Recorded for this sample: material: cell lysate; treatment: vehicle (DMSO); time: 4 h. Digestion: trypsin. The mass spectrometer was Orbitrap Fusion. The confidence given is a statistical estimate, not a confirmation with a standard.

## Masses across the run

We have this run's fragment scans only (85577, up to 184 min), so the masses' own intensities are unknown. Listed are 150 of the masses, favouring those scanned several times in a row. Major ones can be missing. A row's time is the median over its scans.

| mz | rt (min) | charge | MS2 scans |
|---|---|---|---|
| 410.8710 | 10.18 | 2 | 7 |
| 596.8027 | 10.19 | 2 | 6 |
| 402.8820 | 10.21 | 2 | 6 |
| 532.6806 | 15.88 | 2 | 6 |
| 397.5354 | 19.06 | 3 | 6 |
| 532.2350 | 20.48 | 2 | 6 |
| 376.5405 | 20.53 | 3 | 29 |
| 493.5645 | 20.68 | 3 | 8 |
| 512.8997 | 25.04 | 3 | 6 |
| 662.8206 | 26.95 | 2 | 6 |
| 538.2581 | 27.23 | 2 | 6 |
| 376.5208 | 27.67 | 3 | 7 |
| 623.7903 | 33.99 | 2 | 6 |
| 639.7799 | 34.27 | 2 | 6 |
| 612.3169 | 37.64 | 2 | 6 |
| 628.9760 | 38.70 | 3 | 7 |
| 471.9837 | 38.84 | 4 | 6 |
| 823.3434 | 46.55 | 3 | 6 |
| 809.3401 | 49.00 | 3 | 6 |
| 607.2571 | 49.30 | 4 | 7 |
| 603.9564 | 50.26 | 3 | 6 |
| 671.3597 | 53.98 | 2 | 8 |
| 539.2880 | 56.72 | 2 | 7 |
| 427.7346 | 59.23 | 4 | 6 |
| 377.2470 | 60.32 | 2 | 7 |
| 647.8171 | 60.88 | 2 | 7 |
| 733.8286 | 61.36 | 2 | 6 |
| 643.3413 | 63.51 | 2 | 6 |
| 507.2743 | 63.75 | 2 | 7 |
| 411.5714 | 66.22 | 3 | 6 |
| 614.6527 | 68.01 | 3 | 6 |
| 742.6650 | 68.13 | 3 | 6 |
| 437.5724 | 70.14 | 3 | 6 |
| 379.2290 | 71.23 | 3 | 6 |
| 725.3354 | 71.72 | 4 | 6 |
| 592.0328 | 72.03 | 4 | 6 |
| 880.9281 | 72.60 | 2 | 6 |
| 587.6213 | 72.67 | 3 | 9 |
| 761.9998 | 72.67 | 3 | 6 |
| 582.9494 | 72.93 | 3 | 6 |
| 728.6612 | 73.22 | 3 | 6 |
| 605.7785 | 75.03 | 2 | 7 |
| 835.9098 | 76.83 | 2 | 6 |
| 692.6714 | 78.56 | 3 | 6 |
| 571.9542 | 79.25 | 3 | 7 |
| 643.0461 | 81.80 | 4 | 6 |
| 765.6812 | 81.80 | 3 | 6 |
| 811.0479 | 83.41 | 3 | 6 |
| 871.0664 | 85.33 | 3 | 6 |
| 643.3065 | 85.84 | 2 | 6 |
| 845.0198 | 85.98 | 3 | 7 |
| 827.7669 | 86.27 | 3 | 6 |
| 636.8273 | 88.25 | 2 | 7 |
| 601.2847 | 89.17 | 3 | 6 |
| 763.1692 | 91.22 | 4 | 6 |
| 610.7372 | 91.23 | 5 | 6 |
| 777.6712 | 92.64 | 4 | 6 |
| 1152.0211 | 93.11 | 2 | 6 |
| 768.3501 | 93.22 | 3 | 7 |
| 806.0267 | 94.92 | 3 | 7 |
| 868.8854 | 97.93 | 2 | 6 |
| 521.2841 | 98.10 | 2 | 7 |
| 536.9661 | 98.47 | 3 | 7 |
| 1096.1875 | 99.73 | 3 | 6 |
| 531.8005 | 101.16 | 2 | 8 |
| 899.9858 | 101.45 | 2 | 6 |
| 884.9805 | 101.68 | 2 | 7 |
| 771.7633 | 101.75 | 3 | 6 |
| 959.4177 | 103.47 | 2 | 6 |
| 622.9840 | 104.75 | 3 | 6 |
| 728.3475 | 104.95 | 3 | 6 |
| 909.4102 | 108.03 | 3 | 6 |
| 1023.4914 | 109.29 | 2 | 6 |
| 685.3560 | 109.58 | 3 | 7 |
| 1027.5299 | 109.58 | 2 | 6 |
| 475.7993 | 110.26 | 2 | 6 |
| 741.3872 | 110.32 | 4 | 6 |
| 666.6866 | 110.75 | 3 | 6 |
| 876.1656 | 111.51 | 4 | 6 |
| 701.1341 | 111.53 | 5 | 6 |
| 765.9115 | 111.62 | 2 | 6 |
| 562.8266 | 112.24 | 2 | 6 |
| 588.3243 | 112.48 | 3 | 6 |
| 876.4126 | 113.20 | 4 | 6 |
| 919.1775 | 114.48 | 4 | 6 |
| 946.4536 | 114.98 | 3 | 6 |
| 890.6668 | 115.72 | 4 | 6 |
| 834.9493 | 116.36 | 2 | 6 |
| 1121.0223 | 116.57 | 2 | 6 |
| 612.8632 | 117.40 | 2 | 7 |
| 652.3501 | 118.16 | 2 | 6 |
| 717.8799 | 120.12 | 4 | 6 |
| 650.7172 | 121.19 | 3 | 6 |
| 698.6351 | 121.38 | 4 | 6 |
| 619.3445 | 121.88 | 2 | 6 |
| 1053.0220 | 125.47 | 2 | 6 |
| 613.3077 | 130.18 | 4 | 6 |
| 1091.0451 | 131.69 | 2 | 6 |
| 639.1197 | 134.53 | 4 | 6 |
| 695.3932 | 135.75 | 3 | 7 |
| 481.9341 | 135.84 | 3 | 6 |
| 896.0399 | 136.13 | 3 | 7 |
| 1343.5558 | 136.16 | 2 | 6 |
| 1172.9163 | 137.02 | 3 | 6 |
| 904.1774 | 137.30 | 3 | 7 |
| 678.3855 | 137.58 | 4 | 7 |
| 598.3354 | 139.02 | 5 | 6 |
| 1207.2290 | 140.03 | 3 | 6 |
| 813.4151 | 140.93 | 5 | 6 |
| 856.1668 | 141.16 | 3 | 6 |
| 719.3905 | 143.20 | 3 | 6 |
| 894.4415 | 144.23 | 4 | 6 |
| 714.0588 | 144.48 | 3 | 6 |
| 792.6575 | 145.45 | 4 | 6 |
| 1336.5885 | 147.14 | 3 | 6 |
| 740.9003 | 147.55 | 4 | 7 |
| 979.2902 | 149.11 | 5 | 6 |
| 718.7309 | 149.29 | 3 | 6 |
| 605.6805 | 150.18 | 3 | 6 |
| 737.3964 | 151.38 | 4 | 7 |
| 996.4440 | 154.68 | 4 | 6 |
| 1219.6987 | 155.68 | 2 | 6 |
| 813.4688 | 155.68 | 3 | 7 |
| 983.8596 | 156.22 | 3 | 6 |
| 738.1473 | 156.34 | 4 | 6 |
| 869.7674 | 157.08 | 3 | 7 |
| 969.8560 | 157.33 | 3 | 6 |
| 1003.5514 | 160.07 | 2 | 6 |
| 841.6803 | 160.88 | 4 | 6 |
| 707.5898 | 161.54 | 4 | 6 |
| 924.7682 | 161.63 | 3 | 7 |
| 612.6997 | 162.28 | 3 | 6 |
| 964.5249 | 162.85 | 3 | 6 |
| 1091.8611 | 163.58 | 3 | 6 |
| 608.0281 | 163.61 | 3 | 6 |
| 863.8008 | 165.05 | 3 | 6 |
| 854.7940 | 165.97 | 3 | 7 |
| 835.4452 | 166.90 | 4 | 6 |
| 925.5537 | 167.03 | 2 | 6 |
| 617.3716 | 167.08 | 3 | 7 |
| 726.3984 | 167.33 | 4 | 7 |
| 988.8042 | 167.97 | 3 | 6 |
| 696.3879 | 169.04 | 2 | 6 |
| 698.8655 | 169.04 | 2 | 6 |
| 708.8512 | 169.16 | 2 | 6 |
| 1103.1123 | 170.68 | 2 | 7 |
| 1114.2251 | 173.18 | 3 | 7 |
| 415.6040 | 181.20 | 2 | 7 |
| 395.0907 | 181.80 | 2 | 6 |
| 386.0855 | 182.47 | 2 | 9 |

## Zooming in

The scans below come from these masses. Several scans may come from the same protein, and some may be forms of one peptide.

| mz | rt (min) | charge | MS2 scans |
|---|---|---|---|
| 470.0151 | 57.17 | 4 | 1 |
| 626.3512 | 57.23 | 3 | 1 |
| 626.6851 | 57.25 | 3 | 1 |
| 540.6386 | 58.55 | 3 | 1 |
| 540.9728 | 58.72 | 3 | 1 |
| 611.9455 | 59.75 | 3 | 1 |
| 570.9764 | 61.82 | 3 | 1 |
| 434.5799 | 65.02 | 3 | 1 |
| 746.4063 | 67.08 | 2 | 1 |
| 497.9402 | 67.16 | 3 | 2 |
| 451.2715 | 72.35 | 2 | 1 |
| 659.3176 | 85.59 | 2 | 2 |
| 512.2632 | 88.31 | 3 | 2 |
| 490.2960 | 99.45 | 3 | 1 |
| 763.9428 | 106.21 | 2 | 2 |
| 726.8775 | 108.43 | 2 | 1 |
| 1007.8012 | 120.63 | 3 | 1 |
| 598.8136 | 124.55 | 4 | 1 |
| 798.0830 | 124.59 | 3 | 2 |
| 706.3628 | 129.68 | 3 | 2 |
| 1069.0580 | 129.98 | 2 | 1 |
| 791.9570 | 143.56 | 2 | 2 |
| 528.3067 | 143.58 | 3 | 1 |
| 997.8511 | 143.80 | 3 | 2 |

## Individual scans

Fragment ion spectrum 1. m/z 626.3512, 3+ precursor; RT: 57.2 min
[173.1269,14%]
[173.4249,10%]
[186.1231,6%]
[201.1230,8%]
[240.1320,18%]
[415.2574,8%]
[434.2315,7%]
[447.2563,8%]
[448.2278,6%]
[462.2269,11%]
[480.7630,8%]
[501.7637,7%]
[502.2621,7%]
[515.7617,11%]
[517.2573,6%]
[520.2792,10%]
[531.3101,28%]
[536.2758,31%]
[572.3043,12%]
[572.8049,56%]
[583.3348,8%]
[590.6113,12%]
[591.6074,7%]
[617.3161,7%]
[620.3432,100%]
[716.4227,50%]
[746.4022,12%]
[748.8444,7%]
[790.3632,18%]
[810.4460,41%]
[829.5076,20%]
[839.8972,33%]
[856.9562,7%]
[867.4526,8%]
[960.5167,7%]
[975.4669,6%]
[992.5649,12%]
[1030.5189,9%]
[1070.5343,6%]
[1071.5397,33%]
Candidate: EKKELEQYIGKPSVTK
Confidence: fairly confident
Runners-up: -
From: Phosphoenolpyruvate-protein phosphotransferase (ptsI, C0D234, [Clostridium] asparagiforme)
Fragment matches:
173.1269 VT-28 internal
186.1231 GK internal
201.1230 VT internal
240.1320 b2-18
415.2574 y8^2
434.2315 b7-18^2
515.7617 b8-18^2
531.3101 y5
572.3043 b9-18^2
583.3348 y15^3
620.3432 prec-18^3
716.4227 y7
746.4022 y13^2
810.4460 y14^2
829.5076 y8
856.9562 b15-18^2
867.4526 b7-18
992.5649 y9
1030.5189 b8-18

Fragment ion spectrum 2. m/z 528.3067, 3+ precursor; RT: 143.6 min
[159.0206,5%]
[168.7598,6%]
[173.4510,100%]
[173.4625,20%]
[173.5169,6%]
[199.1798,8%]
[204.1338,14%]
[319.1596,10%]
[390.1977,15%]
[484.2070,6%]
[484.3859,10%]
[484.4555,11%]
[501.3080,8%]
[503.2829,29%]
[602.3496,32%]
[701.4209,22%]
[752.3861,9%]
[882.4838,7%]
Candidate: ILNIADEIVVIADGK
Confidence: fairly confident
Runners-up: -
From: Putative FeS assembly ATPase SufC (CLOSTASPAR_04785, C0D688, [Clostridium] asparagiforme)
Fragment matches:
199.1798 a2
204.1338 y2
319.1596 y3
390.1977 y4
503.2829 y5
602.3496 y6
701.4209 y7
752.3861 b7-17
882.4838 b8

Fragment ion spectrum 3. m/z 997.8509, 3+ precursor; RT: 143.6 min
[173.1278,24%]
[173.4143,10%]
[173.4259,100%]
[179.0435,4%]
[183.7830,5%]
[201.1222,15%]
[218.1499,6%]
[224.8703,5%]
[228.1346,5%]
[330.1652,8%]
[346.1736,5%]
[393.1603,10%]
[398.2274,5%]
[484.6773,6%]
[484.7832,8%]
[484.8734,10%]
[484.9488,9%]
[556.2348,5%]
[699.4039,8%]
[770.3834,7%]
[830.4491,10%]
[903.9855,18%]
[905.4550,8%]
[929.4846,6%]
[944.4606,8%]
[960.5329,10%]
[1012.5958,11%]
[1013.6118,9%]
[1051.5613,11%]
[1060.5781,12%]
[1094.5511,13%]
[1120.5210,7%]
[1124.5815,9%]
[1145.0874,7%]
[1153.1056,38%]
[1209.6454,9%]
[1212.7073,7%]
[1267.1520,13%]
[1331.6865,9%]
Candidate: not identified

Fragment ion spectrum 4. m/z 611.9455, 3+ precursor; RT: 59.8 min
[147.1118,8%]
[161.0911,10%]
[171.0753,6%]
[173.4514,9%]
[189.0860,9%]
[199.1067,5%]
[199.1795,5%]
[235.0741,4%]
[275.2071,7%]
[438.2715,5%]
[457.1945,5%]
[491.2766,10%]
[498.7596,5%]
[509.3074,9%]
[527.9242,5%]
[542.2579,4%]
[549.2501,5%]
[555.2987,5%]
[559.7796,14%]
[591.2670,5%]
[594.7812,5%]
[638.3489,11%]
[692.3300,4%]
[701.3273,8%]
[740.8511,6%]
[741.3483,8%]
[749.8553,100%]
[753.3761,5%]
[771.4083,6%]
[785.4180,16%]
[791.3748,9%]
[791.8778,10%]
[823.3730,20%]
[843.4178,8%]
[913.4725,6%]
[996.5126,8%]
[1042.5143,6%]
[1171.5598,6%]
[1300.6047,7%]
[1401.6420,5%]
Candidate: TSM[Oxidation]PTEEEQFEAYKK
Confidence: confident
Runners-up: -
From: Phosphoenolpyruvate-protein phosphotransferase (ptsI, C0D234, [Clostridium] asparagiforme)
Fragment matches:
147.1118 y1
161.0911 a2
171.0753 b2-18
189.0860 b2
199.1067 PT internal
235.0741 SM[Oxidation] internal
275.2071 y2
438.2715 y3
457.1945 PTEE internal
509.3074 y4
549.2501 y13^3
638.3489 y5
692.3300 y11-18^2
701.3273 y11^2
740.8511 y12-18^2
741.3483 y12-17^2
749.8553 y12^2
785.4180 y6
791.3748 y13-64^2
791.8778 y13-64^2+i
823.3730 y13^2
913.4725 y7
1042.5143 y8
1171.5598 y9
1300.6047 y10
1401.6420 y11

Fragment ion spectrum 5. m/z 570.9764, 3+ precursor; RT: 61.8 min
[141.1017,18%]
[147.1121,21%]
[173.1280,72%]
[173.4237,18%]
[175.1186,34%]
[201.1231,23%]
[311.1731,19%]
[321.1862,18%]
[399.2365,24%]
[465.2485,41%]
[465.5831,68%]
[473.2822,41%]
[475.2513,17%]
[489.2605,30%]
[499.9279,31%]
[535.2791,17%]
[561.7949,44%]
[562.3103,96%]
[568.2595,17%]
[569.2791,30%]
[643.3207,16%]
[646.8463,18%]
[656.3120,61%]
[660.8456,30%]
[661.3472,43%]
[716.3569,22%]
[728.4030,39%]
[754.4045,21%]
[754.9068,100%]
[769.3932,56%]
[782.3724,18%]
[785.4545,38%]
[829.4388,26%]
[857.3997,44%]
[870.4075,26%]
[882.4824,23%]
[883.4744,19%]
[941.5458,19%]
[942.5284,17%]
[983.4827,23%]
Candidate: KNTN[Deamidated]GSILIISHQER
Confidence: tentative
Runners-up: KN[Deamidated]TNGSILIISHQER (doubtful)
From: Putative FeS assembly ATPase SufC (CLOSTASPAR_04785, C0D688, [Clostridium] asparagiforme)
Fragment matches for the first candidate:
175.1186 y1
569.2791 y4
656.3120 y5
716.3569 b7
769.3932 y6
829.4388 b8
882.4824 y7
942.5284 b9

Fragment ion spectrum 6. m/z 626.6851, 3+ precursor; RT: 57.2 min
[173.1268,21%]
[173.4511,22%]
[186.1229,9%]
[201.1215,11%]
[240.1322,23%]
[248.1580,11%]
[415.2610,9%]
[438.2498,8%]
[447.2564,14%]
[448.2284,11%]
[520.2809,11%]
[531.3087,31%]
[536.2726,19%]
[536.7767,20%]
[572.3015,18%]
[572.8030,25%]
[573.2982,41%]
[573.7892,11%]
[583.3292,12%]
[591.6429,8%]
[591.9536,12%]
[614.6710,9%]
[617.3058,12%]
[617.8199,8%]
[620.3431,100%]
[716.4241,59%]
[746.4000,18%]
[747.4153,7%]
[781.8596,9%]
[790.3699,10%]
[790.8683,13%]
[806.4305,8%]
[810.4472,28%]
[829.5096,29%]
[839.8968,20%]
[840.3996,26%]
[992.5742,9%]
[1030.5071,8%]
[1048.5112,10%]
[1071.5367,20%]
Candidate: EKKELEQYIGKPSVTK picked at isotope +1
Confidence: fairly confident
Runners-up: -
From: Phosphoenolpyruvate-protein phosphotransferase (ptsI, C0D234, [Clostridium] asparagiforme)
Fragment matches:
173.1268 VT-28 internal
186.1229 GK internal
201.1215 VT internal
240.1322 b2-18
248.1580 y2
415.2610 y8^2
531.3087 y5
572.3015 b9-18^2
572.8030 b9-18^2+i
583.3292 y15^3
620.3431 prec-18^3
716.4241 y7
746.4000 y13^2
806.4305 b14-18^2
810.4472 y14^2
829.5096 y8
992.5742 y9
1030.5071 b8-18

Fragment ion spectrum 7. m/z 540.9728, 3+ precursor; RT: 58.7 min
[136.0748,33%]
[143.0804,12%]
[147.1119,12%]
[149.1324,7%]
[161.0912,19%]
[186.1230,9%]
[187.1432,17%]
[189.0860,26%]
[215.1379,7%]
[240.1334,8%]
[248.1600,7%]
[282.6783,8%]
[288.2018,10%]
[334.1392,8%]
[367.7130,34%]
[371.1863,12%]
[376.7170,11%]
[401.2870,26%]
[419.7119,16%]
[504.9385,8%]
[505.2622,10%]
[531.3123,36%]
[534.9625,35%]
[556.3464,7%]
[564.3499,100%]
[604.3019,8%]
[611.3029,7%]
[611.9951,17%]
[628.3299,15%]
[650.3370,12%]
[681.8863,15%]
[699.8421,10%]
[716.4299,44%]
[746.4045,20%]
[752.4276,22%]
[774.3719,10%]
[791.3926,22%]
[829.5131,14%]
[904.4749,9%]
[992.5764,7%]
Candidate: KELEQYIGKPSVTK picked at isotope +1
Confidence: confident
Runners-up: -
From: Phosphoenolpyruvate-protein phosphotransferase (ptsI, C0D234, [Clostridium] asparagiforme)
Fragment matches:
136.0748 Imm-Y
147.1119 y1
186.1230 GK internal
240.1334 b2-18
248.1600 y2
531.3123 y5
534.9625 prec-17^3
611.3029 b5-17
628.3299 b5
681.8863 y12^2
716.4299 y7
746.4045 y13^2
774.3719 b6-17
791.3926 b6
829.5131 y8
904.4749 b7
992.5764 y9

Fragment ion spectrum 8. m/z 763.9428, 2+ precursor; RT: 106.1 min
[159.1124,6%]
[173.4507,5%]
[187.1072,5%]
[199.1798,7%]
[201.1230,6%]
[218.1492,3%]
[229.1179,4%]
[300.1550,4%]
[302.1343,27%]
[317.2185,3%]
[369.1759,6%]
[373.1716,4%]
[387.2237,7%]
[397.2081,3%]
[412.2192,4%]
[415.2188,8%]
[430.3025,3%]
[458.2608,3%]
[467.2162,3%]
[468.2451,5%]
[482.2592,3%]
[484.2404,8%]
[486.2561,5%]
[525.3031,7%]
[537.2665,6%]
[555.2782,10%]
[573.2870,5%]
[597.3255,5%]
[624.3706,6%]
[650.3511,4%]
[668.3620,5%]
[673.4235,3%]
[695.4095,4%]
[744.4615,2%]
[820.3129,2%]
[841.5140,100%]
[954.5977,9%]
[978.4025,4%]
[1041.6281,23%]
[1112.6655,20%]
Candidate: SVDIASLPAGSVIVAK
Confidence: confident
Runners-up: -
From: Phosphoenolpyruvate-protein phosphotransferase (ptsI, C0D234, [Clostridium] asparagiforme)
Fragment matches:
159.1124 a2
187.1072 b2
201.1230 y2-17
218.1492 y2
229.1179 DI internal
300.1550 DIA internal
302.1343 b3
317.2185 y3
387.2237 a4
397.2081 b4-18
412.2192 PAGSV internal
415.2188 b4
430.3025 y4
458.2608 a5
468.2451 b5-18
486.2561 b5
525.3031 PAGSVI internal
555.2782 b6-18
573.2870 b6
668.3620 b7-18
673.4235 y7
744.4615 y8
841.5140 y9
954.5977 y10
1041.6281 y11
1112.6655 y12

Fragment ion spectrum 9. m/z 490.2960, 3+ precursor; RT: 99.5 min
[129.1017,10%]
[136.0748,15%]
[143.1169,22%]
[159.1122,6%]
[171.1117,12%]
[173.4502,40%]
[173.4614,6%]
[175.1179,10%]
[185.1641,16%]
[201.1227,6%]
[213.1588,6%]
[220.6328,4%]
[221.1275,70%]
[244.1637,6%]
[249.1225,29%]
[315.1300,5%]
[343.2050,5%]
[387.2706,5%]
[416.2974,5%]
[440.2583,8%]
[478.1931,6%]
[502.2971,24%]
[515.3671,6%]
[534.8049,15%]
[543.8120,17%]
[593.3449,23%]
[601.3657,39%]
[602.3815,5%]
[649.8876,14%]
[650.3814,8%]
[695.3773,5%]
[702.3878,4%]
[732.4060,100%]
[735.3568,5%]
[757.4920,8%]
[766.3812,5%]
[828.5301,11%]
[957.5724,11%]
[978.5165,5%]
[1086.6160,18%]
Candidate: AVIVEEAELVIKR
Confidence: confident
Runners-up: -
From: Phosphoenolpyruvate-protein phosphotransferase (ptsI, C0D234, [Clostridium] asparagiforme)
Fragment matches:
143.1169 a2
171.1117 b2
175.1179 y1
416.2974 y3
515.3671 y4
534.8049 y9-18^2
543.8120 y9^2
593.3449 y10^2
649.8876 y11^2
757.4920 y6
828.5301 y7
957.5724 y8
1086.6160 y9
Probable second peptide in the scan: TFMVDVIR (2+, m/z 490.76): b2 249.1225, y3 387.2706, y4 502.2971, y5 601.3657, y6 732.4060

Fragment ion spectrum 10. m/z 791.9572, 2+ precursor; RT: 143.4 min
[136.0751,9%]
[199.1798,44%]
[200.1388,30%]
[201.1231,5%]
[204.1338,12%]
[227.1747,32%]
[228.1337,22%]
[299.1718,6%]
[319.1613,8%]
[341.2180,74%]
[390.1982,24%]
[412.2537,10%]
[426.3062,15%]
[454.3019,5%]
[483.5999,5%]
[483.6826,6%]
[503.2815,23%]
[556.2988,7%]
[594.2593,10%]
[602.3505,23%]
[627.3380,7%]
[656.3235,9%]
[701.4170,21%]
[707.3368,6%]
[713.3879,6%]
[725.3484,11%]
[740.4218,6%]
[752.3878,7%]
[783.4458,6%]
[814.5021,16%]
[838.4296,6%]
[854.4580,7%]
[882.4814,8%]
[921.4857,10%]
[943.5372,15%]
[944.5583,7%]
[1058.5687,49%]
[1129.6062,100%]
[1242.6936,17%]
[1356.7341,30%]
Same neutral mass as scan 2, at another charge and at about the same time. Shared peaks include that scan's y2, y3, y4, y5, y6 and y7.
Candidate: ILNIADEIVVIADGK
Confidence: confident
Runners-up: -
From: Putative FeS assembly ATPase SufC (CLOSTASPAR_04785, C0D688, [Clostridium] asparagiforme)
Fragment matches:
199.1798 a2
200.1388 LN-28 internal
204.1338 y2
227.1747 b2
228.1337 LN internal
299.1718 NIA internal
319.1613 y3
341.2180 b3
390.1982 y4
412.2537 LNIA internal
426.3062 a4
454.3019 b4
503.2815 y5
556.2988 y11-18^2
602.3505 y6
701.4170 y7
752.3878 b7-17
783.4458 prec-17^2
814.5021 y8
943.5372 y9
1058.5687 y10
1129.6062 y11
1242.6936 y12
1356.7341 y13

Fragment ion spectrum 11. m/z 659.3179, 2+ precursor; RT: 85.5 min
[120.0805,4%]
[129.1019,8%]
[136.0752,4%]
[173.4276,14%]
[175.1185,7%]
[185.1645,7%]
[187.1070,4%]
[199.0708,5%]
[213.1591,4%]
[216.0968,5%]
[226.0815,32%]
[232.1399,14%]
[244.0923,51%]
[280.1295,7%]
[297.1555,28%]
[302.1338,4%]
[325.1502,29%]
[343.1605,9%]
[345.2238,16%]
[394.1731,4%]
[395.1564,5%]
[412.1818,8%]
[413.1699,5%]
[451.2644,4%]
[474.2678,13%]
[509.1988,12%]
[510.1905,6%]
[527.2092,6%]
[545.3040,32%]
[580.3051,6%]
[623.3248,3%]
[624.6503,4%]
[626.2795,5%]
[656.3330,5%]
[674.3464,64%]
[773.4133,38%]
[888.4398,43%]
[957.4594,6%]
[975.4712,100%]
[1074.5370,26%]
Candidate: ENVSDVEAELGR
Confidence: confident
Runners-up: -
From: Phosphoenolpyruvate-protein phosphotransferase (ptsI, C0D234, [Clostridium] asparagiforme)
Fragment matches:
175.1185 y1
187.1070 VS internal
216.0968 a2
226.0815 b2-18
232.1399 y2
244.0923 b2
302.1338 VSD internal
325.1502 b3-18
343.1605 b3
345.2238 y3
412.1818 b4-18
413.1699 b4-17
474.2678 y4
527.2092 b5-18
545.3040 y5
626.2795 b6-18
656.3330 y6-18
674.3464 y6
773.4133 y7
888.4398 y8
957.4594 y9-18
975.4712 y9
1074.5370 y10

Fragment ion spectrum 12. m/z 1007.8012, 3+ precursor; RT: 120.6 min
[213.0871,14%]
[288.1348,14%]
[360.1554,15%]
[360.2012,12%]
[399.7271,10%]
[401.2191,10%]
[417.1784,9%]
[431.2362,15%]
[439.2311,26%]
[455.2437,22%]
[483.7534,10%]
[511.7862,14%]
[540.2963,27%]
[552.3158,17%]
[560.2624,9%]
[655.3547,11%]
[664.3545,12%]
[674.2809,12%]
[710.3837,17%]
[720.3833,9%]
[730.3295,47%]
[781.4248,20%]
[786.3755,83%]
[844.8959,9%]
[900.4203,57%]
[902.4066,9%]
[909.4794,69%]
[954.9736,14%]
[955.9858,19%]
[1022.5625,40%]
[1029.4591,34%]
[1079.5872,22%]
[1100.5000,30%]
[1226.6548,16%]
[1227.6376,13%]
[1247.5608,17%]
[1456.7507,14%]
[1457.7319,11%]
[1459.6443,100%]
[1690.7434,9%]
Candidate: unknown

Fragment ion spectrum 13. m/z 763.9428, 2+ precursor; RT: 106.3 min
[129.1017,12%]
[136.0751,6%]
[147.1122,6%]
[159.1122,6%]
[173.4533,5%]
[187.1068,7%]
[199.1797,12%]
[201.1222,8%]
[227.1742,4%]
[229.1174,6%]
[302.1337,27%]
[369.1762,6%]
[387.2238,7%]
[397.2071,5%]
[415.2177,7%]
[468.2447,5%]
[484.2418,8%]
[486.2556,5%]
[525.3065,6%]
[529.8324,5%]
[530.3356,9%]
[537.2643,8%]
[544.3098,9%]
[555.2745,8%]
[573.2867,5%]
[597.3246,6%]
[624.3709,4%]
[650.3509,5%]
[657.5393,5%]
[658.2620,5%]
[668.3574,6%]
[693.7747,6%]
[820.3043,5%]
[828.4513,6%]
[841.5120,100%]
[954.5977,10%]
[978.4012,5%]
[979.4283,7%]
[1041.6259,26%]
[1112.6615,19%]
Same precursor as scan 8 and at about the same time. Shared peaks include scan 8's b3, b4, b5, b6, y9, y10, y11 and y12.
Candidate: SVDIASLPAGSVIVAK
Confidence: fairly confident
Runners-up: -
From: Phosphoenolpyruvate-protein phosphotransferase (ptsI, C0D234, [Clostridium] asparagiforme)
Fragment matches:
129.1017 y1-18
147.1122 y1
159.1122 a2
187.1068 b2
201.1222 y2-17
229.1174 DI internal
302.1337 b3
387.2238 a4
397.2071 b4-18
415.2177 b4
468.2447 b5-18
486.2556 b5
555.2745 b6-18
573.2867 b6
668.3574 b7-18
841.5120 y9
954.5977 y10
1041.6259 y11
1112.6615 y12

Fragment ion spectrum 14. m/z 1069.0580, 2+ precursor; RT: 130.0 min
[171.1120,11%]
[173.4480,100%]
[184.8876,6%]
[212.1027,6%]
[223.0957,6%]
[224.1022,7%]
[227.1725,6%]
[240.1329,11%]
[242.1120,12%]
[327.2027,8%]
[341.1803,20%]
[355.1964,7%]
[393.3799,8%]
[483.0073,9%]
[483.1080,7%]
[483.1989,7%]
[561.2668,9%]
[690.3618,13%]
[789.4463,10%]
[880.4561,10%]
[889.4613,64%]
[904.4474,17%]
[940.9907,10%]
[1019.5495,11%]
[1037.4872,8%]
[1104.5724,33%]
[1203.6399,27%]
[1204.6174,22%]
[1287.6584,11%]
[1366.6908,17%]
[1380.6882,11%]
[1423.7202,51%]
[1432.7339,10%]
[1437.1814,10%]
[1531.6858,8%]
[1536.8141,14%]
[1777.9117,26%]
Candidate: VASTPGSIGYVSLDVLDDTVK picked at isotope +1
Confidence: confident
Runners-up: -
From: Phosphate-binding protein (pstS, A0A3E2VCN7, Enterocloster citroniae)
Fragment matches:
171.1120 b2
224.1022 PGS-18 internal
240.1329 b3-18
242.1120 PGS internal
341.1803 b4-18
355.1964 PGSI internal
690.3618 y6
880.4561 y17-18^2
889.4613 y17^2
904.4474 y8
1104.5724 y10
1203.6399 y11
1366.6908 y12
1423.7202 y13
1536.8141 y14
1777.9117 y17

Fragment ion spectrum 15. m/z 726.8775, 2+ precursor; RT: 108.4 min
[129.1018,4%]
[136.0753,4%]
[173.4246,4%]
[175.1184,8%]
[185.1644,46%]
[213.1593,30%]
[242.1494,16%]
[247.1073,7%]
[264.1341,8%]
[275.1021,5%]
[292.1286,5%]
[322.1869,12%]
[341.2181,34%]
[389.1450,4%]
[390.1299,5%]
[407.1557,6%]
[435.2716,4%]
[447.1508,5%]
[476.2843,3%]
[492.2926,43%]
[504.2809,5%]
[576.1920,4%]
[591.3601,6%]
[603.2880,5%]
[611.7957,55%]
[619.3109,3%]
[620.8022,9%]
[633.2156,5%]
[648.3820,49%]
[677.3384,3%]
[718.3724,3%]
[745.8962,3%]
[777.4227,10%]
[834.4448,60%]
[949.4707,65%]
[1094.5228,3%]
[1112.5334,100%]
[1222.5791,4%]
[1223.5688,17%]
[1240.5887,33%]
Candidate: VLQYDGEGVGLFR
Confidence: confident
Runners-up: -
From: Phosphoenolpyruvate-protein phosphotransferase (ptsI, C0D234, [Clostridium] asparagiforme)
Fragment matches:
136.0753 Imm-Y
175.1184 y1
185.1644 a2
213.1593 b2
242.1494 LQ internal
264.1341 QY-28 internal
292.1286 QY internal
322.1869 y2
341.2181 b3
407.1557 QYD internal
435.2716 y3
476.2843 a4
492.2926 y4
504.2809 b4
591.3601 y5
611.7957 y11-18^2
619.3109 b5
620.8022 y11^2
648.3820 y6
677.3384 y12^2
777.4227 y7
834.4448 y8
949.4707 y9
1094.5228 y10-18
1112.5334 y10
1222.5791 y11-18
1223.5688 y11-17
1240.5887 y11

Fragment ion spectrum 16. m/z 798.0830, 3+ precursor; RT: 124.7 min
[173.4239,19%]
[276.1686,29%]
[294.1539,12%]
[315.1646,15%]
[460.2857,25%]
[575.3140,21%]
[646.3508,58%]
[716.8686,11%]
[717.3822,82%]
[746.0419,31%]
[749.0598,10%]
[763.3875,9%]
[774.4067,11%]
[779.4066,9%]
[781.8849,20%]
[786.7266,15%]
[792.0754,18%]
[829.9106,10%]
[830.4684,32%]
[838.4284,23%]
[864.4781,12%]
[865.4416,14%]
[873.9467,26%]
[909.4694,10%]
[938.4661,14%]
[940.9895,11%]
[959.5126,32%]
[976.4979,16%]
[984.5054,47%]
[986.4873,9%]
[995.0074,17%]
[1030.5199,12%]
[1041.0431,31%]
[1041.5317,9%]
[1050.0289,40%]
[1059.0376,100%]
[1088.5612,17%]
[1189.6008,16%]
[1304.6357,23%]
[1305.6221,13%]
Candidate: FKGALEQSVKDTEELAADLATR
Confidence: confident
Runners-up: -
From: Phosphoenolpyruvate-protein phosphotransferase (ptsI, C0D234, [Clostridium] asparagiforme)
Fragment matches:
276.1686 b2
315.1646 b6-17^2
460.2857 y4
575.3140 y5
646.3508 b6
716.8686 y13^2
717.3822 y7
749.0598 y21^3
774.4067 b7
781.8849 b14^2
792.0754 prec-18^3
829.9106 b15-17^2
830.4684 y8
838.4284 b15^2
865.4416 b16-17^2
873.9467 b16^2
909.4694 b17^2
938.4661 y17^2
959.5126 y9
986.4873 y18-17^2
995.0074 y18^2
1030.5199 y19^2
1050.0289 b20-18^2
1059.0376 b20^2
1088.5612 y10
1189.6008 y11
1304.6357 y12

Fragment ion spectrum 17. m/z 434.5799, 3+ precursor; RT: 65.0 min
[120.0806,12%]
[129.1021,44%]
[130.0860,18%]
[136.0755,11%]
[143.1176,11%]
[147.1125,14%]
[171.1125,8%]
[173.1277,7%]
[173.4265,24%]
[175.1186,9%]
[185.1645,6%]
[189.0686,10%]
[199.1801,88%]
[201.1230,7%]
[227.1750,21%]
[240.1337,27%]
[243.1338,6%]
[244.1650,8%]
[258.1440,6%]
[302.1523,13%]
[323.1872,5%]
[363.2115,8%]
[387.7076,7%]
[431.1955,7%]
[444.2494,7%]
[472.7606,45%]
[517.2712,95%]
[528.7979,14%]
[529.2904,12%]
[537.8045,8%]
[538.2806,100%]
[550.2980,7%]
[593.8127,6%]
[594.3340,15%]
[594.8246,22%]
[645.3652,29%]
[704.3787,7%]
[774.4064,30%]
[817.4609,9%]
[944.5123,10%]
Candidate: LIMGIEKPTSGR
Confidence: confident
Runners-up: -
From: Putative FeS assembly ATPase SufC (CLOSTASPAR_04785, C0D688, [Clostridium] asparagiforme)
Fragment matches:
143.1176 GI-28 internal
171.1125 GI internal
175.1186 y1
189.0686 MG internal
199.1801 a2
227.1750 b2
240.1337 EK-18 internal
243.1338 IE internal
258.1440 EK internal
302.1523 IMG internal
323.1872 y6^2
387.7076 y7^2
431.1955 MGIE internal
444.2494 y8^2
472.7606 y9^2
517.2712 y5
538.2806 y10^2
594.8246 y11^2
645.3652 y6
774.4064 y7
944.5123 y9

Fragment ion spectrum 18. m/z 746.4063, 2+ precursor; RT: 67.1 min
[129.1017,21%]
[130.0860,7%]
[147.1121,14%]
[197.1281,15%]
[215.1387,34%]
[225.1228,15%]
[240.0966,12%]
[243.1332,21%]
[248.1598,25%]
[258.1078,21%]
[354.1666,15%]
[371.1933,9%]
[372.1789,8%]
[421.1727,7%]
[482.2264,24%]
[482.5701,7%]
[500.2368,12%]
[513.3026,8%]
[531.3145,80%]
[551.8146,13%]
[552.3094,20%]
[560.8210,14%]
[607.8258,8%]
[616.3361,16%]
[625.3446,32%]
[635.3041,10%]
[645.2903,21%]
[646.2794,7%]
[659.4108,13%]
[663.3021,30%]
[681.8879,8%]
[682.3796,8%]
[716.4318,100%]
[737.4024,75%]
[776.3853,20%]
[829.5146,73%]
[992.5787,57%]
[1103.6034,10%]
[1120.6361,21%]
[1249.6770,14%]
Compared with scan 1, the neutral mass is about 385.23 Da lighter. Shared peaks include scan 1's y5, y7, y8 and y9.
Candidate: ELEQYIGKPSVTK
Confidence: confident
Runners-up: -
From: Phosphoenolpyruvate-protein phosphotransferase (ptsI, C0D234, [Clostridium] asparagiforme)
Fragment matches:
129.1017 y1-18
130.0860 y1-17
147.1121 y1
215.1387 a2
225.1228 b2-18
240.0966 EQ-18 internal
243.1332 b2
248.1598 y2
258.1078 EQ internal
354.1666 b3-18
371.1933 LEQ internal
372.1789 b3
421.1727 EQY internal
482.2264 b4-18
500.2368 b4
513.3026 y5-18
531.3145 y5
551.8146 y10-18^2
552.3094 y10-17^2
560.8210 y10^2
616.3361 y11-18^2
625.3446 y11^2
635.3041 a5
645.2903 b5-18
646.2794 b5-17
659.4108 y6
663.3021 b5
681.8879 y12^2
716.4318 y7
737.4024 prec-18^2
776.3853 b6
829.5146 y8
992.5787 y9
1103.6034 y10-17
1120.6361 y10
1249.6770 y11

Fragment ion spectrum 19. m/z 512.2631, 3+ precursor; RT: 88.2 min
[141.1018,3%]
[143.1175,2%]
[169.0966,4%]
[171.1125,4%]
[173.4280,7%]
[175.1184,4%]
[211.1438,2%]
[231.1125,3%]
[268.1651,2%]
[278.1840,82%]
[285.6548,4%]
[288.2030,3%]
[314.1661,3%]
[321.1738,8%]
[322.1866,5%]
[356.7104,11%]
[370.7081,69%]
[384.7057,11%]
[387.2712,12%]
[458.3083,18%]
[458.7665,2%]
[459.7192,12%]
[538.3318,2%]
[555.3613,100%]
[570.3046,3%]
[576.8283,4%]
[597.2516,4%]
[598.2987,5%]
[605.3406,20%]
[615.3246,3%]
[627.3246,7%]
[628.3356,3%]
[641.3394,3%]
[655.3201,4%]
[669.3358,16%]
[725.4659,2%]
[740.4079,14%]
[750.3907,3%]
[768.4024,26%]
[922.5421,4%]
Candidate: unidentified

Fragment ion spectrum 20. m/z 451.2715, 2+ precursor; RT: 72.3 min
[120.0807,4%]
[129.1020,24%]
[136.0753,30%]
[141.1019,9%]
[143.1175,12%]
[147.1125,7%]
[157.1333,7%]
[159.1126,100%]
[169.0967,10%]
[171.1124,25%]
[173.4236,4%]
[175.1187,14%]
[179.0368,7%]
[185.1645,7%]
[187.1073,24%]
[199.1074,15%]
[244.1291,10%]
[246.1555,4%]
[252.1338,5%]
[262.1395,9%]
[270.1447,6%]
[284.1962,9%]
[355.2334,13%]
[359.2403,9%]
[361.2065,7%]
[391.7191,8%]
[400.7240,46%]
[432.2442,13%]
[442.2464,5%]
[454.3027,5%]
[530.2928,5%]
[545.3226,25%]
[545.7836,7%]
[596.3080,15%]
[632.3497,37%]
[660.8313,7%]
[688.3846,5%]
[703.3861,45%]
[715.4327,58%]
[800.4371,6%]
Candidate: SVGLIAVDK
Confidence: confident
Runners-up: -
From: Phosphate-binding protein (pstS, A0A3E2VCN7, Enterocloster citroniae)
Fragment matches:
129.1020 y1-18
143.1175 GL-28 internal
147.1125 y1
159.1126 a2
169.0967 b2-18
171.1124 GL internal
187.1073 b2
244.1291 b3
262.1395 y2
284.1962 GLI internal
355.2334 GLIA internal
361.2065 y3
432.2442 y4
545.3226 y5
715.4327 y7
Probable second peptide in the scan: TPASWALR (2+, m/z 451.25): y1 175.1187, b2 199.1074, b3 270.1447, y3 359.2403, y5 632.3497, y6 703.3861, y7 800.4371

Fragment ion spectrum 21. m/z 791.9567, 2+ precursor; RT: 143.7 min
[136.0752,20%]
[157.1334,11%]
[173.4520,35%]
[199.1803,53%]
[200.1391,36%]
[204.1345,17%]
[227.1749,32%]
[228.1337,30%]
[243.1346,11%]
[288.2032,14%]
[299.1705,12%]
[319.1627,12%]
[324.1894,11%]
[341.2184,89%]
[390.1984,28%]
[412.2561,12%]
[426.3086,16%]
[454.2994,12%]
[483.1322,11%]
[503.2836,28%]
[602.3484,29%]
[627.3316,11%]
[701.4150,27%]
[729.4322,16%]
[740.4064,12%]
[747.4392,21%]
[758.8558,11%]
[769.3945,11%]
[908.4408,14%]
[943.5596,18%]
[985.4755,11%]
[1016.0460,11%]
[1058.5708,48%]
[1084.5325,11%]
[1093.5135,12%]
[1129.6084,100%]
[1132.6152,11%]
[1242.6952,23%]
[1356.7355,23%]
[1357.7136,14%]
The same neutral mass as scan 2, at another charge and at about the same time. Recurring here: scan 2's y2, y3, y4, y5, y6 and y7.
Candidate: ILNIADEIVVIADGK
Confidence: confident
Runners-up: -
From: Putative FeS assembly ATPase SufC (CLOSTASPAR_04785, C0D688, [Clostridium] asparagiforme)
Fragment matches:
199.1803 a2
200.1391 LN-28 internal
204.1345 y2
227.1749 b2
228.1337 LN internal
243.1346 EI internal
299.1705 NIA internal
319.1627 y3
324.1894 b3-17
341.2184 b3
390.1984 y4
412.2561 LNIA internal
426.3086 a4
454.2994 b4
503.2836 y5
602.3484 y6
701.4150 y7
1058.5708 y10
1129.6084 y11
1242.6952 y12
1356.7355 y13

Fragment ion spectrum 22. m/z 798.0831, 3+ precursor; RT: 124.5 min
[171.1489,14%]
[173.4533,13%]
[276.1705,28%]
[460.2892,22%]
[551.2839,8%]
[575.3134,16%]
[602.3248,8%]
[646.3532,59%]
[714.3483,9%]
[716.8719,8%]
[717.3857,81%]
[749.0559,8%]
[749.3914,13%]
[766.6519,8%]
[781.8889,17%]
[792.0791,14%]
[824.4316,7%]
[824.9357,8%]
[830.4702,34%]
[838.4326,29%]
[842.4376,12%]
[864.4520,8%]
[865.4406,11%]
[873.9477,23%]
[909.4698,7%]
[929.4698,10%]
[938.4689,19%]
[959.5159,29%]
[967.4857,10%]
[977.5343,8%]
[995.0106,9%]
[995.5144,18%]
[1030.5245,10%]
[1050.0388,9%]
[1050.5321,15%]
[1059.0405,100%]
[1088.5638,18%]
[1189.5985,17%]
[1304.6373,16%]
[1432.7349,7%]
Same precursor as scan 16 and at about the same time. Recurring here: scan 16's y10, y11, y12, y13^2, y17^2, y18^2, y19^2 and y21^3.
Candidate: FKGALEQSVKDTEELAADLATR
Confidence: confident
Runners-up: -
From: Phosphoenolpyruvate-protein phosphotransferase (ptsI, C0D234, [Clostridium] asparagiforme)
Fragment matches:
276.1705 b2
460.2892 y4
575.3134 y5
602.3248 b11^2
646.3532 b6
716.8719 y13^2
717.3857 y7
749.0559 y21^3
749.3914 y21^3+i
781.8889 b14^2
792.0791 prec-18^3
830.4702 y8
838.4326 b15^2
865.4406 b16-17^2
873.9477 b16^2
909.4698 b17^2
929.4698 y17-18^2
938.4689 y17^2
959.5159 y9
995.0106 y18^2
995.5144 y18^2+i
1030.5245 y19^2
1050.0388 b20-18^2
1050.5321 b20-17^2
1059.0405 b20^2
1088.5638 y10
1189.5985 y11
1304.6373 y12
1432.7349 y13

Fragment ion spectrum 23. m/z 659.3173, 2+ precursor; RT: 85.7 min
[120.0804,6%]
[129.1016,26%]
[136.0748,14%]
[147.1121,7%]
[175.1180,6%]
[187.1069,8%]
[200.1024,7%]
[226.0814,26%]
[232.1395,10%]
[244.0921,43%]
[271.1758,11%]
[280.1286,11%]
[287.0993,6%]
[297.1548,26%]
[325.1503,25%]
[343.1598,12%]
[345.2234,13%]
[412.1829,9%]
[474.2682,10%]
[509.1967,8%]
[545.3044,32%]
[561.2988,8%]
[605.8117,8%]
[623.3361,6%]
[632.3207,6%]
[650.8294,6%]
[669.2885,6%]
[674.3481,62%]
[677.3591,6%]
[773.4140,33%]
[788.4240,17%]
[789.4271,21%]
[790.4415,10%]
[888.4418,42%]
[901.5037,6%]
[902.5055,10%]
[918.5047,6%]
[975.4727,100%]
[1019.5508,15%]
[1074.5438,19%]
The same precursor as scan 11 and at about the same time. Recurring here: that scan's y3, y4, y5, y6, y7, y8, y9 and y10.
Candidate: ENVSDVEAELGR
Confidence: confident
Runners-up: -
From: Phosphoenolpyruvate-protein phosphotransferase (ptsI, C0D234, [Clostridium] asparagiforme)
Fragment matches:
175.1180 y1
187.1069 VS internal
226.0814 b2-18
232.1395 y2
244.0921 b2
325.1503 b3-18
343.1598 b3
345.2234 y3
412.1829 b4-18
474.2682 y4
545.3044 y5
674.3481 y6
773.4140 y7
888.4418 y8
975.4727 y9
1074.5438 y10

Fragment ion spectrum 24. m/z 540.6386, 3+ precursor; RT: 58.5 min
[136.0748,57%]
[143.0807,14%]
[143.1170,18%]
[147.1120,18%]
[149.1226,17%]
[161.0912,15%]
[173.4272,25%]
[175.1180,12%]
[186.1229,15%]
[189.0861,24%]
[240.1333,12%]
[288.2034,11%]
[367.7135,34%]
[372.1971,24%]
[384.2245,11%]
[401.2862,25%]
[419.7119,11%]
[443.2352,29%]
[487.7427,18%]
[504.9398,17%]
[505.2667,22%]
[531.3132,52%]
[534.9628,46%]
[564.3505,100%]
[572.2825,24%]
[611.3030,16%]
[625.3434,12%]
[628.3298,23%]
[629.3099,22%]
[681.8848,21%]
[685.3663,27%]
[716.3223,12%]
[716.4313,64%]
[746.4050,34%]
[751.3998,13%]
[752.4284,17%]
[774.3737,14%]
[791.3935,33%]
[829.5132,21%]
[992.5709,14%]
Against scan 18, this peptide measures about 128.10 Da heavier. Recurring here: that scan's y1, y5, y7, y8, y9, y11^2 and y12^2. Shifted by that mass: that scan's b4 to 628.3298 (b5 here), b5 to 791.3935 (b6 here).
Candidate: KELEQYIGKPSVTK
Confidence: confident
Runners-up: -
From: Phosphoenolpyruvate-protein phosphotransferase (ptsI, C0D234, [Clostridium] asparagiforme)
Fragment matches:
136.0748 Imm-Y
147.1120 y1
186.1229 GK internal
240.1333 b2-18
531.3132 y5
534.9628 prec-17^3
611.3030 b5-17
625.3434 y11^2
628.3298 b5
681.8848 y12^2
716.4313 y7
746.4050 y13^2
774.3737 b6-17
791.3935 b6
829.5132 y8
992.5709 y9

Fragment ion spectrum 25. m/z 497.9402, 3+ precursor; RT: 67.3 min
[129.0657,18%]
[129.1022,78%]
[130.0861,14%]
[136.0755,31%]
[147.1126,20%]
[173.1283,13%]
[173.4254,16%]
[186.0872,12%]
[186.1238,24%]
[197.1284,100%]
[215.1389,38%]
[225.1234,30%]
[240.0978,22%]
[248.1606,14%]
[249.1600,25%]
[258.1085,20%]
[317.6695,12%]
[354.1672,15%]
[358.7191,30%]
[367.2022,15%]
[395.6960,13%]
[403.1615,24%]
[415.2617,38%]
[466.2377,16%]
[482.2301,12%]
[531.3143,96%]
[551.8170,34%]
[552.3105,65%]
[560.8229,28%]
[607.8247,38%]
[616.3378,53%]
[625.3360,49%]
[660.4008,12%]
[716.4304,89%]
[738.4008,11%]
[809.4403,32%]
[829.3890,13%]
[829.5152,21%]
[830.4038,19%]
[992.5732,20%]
The same neutral mass as scan 18, in a different charge state and at about the same time. Recurring here: that scan's y1, y2, y5, y7, y8, y9 and y10^2.
Candidate: ELEQYIGKPSVTK
Confidence: confident
Runners-up: -
From: Phosphoenolpyruvate-protein phosphotransferase (ptsI, C0D234, [Clostridium] asparagiforme)
Fragment matches:
129.1022 y1-18
130.0861 y1-17
136.0755 Imm-Y
147.1126 y1
186.1238 GK internal
215.1389 a2
225.1234 b2-18
240.0978 EQ-18 internal
248.1606 y2
258.1085 EQ internal
354.1672 b3-18
358.7191 y7^2
415.2617 y8^2
482.2301 b4-18
531.3143 y5
551.8170 y10-18^2
552.3105 y10-17^2
560.8229 y10^2
616.3378 y11-18^2
716.4304 y7
829.5152 y8
992.5732 y9

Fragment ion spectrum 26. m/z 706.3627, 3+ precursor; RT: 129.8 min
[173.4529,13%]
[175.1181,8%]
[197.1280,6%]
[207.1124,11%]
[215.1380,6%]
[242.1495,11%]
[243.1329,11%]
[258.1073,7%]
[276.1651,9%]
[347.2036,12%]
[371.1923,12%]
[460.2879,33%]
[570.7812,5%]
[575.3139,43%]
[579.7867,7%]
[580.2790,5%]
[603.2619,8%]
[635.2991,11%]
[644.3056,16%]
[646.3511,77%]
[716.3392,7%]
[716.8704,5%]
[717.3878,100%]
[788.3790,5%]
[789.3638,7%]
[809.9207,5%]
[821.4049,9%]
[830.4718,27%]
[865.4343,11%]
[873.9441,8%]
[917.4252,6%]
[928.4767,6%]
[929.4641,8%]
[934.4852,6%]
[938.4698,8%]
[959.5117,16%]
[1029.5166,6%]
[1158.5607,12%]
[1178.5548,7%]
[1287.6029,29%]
Against scan 16, this peptide measures about 275.16 Da lighter. Recurring here: that scan's y4, y5, y7, y8, y9, y13^2 and y17^2. Moved by the same mass, divided by the ion's charge: scan 16's b6 to 371.1923 (b4 here), b14^2 to 644.3056 (b12^2 here).
Candidate: GALEQSVKDTEELAADLATR
Confidence: confident
Runners-up: -
From: Phosphoenolpyruvate-protein phosphotransferase (ptsI, C0D234, [Clostridium] asparagiforme)
Fragment matches:
175.1181 y1
215.1380 LE-28 internal
242.1495 b3
243.1329 LE internal
258.1073 EQ internal
276.1651 y2
347.2036 y3
371.1923 b4
460.2879 y4
570.7812 b11-18^2
575.3139 y5
579.7867 b11^2
635.2991 b12-18^2
644.3056 b12^2
646.3511 y6
716.8704 y13^2
717.3878 y7
809.9207 y15^2
830.4718 y8
865.4343 y16-17^2
873.9441 y16^2
928.4767 b9
929.4641 y17-18^2
938.4698 y17^2
959.5117 y9
1029.5166 b10
1158.5607 b11
1287.6029 b12

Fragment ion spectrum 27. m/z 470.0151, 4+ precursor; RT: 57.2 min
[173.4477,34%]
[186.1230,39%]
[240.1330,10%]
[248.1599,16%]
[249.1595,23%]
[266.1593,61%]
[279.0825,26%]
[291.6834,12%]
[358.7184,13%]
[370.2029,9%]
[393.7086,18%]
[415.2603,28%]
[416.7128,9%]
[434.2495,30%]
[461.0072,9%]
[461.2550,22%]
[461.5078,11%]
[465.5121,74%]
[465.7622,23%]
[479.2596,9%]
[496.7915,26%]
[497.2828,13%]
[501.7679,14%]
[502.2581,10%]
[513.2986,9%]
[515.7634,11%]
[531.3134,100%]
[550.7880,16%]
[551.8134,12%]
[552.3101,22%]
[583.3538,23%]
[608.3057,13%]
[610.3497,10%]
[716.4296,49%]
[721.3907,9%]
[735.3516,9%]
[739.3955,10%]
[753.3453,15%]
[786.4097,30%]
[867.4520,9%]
The same neutral mass as scan 1, in a different charge state and at about the same time. Recurring here: scan 1's y5, y7 and y8^2.
Candidate: EKKELEQYIGKPSVTK
Confidence: fairly confident
Runners-up: -
From: Phosphoenolpyruvate-protein phosphotransferase (ptsI, C0D234, [Clostridium] asparagiforme)
Fragment matches:
186.1230 GK internal
240.1330 b2-18
248.1599 y2
266.1593 y5^2
358.7184 y7^2
370.2029 b6-18^2
415.2603 y8^2
465.5121 prec-18^4
465.7622 prec-17^4
496.7915 y9^2
513.2986 y5-18
515.7634 b8-18^2
531.3134 y5
551.8134 y10-18^2
552.3101 y10-17^2
610.3497 b5-18
716.4296 y7
739.3955 b6-18
867.4520 b7-18

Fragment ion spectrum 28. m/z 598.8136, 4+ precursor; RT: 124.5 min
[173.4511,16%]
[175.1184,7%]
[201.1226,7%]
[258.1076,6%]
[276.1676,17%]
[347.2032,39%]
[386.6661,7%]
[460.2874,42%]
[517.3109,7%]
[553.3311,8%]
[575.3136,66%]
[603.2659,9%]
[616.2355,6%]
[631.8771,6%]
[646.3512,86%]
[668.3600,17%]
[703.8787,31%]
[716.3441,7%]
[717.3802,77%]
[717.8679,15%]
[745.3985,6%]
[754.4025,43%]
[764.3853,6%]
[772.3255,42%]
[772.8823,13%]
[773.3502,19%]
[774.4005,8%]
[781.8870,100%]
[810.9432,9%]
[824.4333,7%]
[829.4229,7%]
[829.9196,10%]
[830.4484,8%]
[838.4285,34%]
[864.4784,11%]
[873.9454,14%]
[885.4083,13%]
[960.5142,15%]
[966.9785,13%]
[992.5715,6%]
The same neutral mass as scan 16, in a different charge state and at about the same time. The peaks in common include scan 16's b2, b6, b14^2, b15^2, b16^2, y4, y5 and y7.
Candidate: FKGALEQSVKDTEELAADLATR
Confidence: confident
Runners-up: -
From: Phosphoenolpyruvate-protein phosphotransferase (ptsI, C0D234, [Clostridium] asparagiforme)
Fragment matches:
175.1184 y1
258.1076 EQ internal
276.1676 b2
347.2032 y3
460.2874 y4
517.3109 b5
575.3136 y5
646.3512 b6
717.3802 y7
772.8823 b14-18^2
781.8870 b14^2
829.4229 b15-18^2
829.9196 b15-17^2
838.4285 b15^2
873.9454 b16^2
960.5142 b9
966.9785 b18^2
Probable second peptide in the scan: GVHFDTDLTADDLKELAEKFK (4+, m/z 598.81): b7 772.3255, y7 864.4784, b8 885.4083, y8 992.5715

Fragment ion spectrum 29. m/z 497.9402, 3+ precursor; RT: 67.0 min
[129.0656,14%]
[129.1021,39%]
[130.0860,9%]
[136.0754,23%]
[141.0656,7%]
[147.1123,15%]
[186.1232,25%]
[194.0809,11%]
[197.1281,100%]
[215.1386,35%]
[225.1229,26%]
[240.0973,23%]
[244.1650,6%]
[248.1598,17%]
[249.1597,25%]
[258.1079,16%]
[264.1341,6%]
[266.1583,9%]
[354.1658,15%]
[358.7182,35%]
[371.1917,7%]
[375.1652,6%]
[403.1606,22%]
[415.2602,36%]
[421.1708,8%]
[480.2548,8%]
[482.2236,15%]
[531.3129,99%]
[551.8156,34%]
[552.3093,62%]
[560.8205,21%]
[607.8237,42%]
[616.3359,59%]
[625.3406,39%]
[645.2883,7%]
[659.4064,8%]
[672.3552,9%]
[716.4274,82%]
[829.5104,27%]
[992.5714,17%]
The same precursor as scan 25 and at about the same time. The peaks in common include scan 25's y2, y5, y7, y7^2, y8, y8^2, y9 and y10^2.
Candidate: ELEQYIGKPSVTK
Confidence: confident
Runners-up: -
From: Phosphoenolpyruvate-protein phosphotransferase (ptsI, C0D234, [Clostridium] asparagiforme)
Fragment matches:
129.1021 y1-18
130.0860 y1-17
136.0754 Imm-Y
147.1123 y1
186.1232 GK internal
215.1386 a2
225.1229 b2-18
240.0973 EQ-18 internal
248.1598 y2
258.1079 EQ internal
266.1583 y5^2
354.1658 b3-18
358.7182 y7^2
371.1917 LEQ internal
403.1606 EQY-18 internal
415.2602 y8^2
421.1708 EQY internal
482.2236 b4-18
531.3129 y5
551.8156 y10-18^2
552.3093 y10-17^2
560.8205 y10^2
616.3359 y11-18^2
625.3406 y11^2
645.2883 b5-18
659.4064 y6
716.4274 y7
829.5104 y8
992.5714 y9

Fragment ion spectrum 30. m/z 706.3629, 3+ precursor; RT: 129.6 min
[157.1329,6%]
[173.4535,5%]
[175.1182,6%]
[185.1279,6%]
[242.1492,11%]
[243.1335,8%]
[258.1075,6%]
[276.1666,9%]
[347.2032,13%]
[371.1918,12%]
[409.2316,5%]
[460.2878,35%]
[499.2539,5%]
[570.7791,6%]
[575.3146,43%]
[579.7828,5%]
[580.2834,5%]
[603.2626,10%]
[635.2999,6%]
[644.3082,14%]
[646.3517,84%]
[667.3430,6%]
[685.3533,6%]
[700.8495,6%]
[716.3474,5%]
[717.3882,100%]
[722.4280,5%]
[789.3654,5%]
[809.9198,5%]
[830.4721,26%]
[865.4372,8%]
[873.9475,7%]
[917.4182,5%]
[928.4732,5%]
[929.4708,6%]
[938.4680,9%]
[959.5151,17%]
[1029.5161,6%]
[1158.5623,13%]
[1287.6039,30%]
The same precursor as scan 26 and at about the same time. Shared peaks include that scan's y5, y6, y7, y8, y9, y15^2, y16^2 and y17^2.
Candidate: GALEQSVKDTEELAADLATR
Confidence: confident
Runners-up: -
From: Phosphoenolpyruvate-protein phosphotransferase (ptsI, C0D234, [Clostridium] asparagiforme)
Fragment matches:
157.1329 AL-28 internal
175.1182 y1
185.1279 AL internal
242.1492 b3
243.1335 LE internal
258.1075 EQ internal
276.1666 y2
347.2032 y3
371.1918 b4
460.2878 y4
499.2539 b5
570.7791 b11-18^2
575.3146 y5
579.7828 b11^2
580.2834 b11^2+i
635.2999 b12-18^2
644.3082 b12^2
646.3517 y6
667.3430 b7-18
685.3533 b7
700.8495 b13^2
717.3882 y7
809.9198 y15^2
830.4721 y8
865.4372 y16-17^2
873.9475 y16^2
928.4732 b9
929.4708 y17-18^2
938.4680 y17^2
959.5151 y9
1029.5161 b10
1158.5623 b11
1287.6039 b12

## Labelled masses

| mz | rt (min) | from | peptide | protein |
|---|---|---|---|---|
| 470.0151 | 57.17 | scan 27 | EKKELEQYIGKPSVTK | ptsI |
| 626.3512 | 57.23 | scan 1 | EKKELEQYIGKPSVTK | ptsI |
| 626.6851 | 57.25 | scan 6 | EKKELEQYIGKPSVTK picked at isotope +1 | ptsI |
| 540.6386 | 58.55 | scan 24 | KELEQYIGKPSVTK | ptsI |
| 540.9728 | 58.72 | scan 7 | KELEQYIGKPSVTK picked at isotope +1 | ptsI |
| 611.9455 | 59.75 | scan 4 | TSM[Oxidation]PTEEEQFEAYKK | ptsI |
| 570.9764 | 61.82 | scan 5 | KNTN[Deamidated]GSILIISHQER (site uncertain) | Putative FeS assembly ATPase SufC (C0D688) |
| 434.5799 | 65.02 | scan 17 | LIMGIEKPTSGR | Putative FeS assembly ATPase SufC (C0D688) |
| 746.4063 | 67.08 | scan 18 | ELEQYIGKPSVTK | ptsI |
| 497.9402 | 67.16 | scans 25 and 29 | ELEQYIGKPSVTK | ptsI |
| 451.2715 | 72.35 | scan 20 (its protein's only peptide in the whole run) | SVGLIAVDK | pstS (rests on one peptide) |
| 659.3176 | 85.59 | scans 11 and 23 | ENVSDVEAELGR | ptsI |
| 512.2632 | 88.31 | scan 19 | unknown | - |
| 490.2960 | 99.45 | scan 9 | AVIVEEAELVIKR | ptsI |
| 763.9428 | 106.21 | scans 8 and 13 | SVDIASLPAGSVIVAK | ptsI |
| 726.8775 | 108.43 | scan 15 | VLQYDGEGVGLFR | ptsI |
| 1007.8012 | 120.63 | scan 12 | unknown | - |
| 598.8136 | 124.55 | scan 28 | FKGALEQSVKDTEELAADLATR | ptsI |
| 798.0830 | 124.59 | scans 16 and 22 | FKGALEQSVKDTEELAADLATR | ptsI |
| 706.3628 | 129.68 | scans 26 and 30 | GALEQSVKDTEELAADLATR | ptsI |
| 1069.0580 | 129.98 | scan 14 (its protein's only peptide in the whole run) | VASTPGSIGYVSLDVLDDTVK picked at isotope +1 | pstS (rests on one peptide) |
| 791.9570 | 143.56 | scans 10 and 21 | ILNIADEIVVIADGK | Putative FeS assembly ATPase SufC (C0D688) |
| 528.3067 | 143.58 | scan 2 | ILNIADEIVVIADGK | Putative FeS assembly ATPase SufC (C0D688) |
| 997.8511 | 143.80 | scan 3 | unknown | - |

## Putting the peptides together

- Scans 1, 4, 6, 7, 8, 9, 11, 13, 15, 16, 18, 22, 23, 24, 25, 26, 27, 28, 29 and 30: 10 peptides of Phosphoenolpyruvate-protein phosphotransferase (ptsI, C0D234, [Clostridium] asparagiforme). These scans cover residues 16-62, 144-159, 247-262, 282-294 and 303-317 of its 326 residues.
- Scans 2, 5, 10, 17 and 21: 3 peptides of Putative FeS assembly ATPase SufC (CLOSTASPAR_04785, C0D688, [Clostridium] asparagiforme). These scans cover residues 69-80 and 203-232 of its 263 residues.
- Scans 14 and 20: 2 peptides of Phosphate-binding protein (pstS, A0A3E2VCN7, Enterocloster citroniae). These scans cover residues 229-249 and 307-315 of its 315 residues.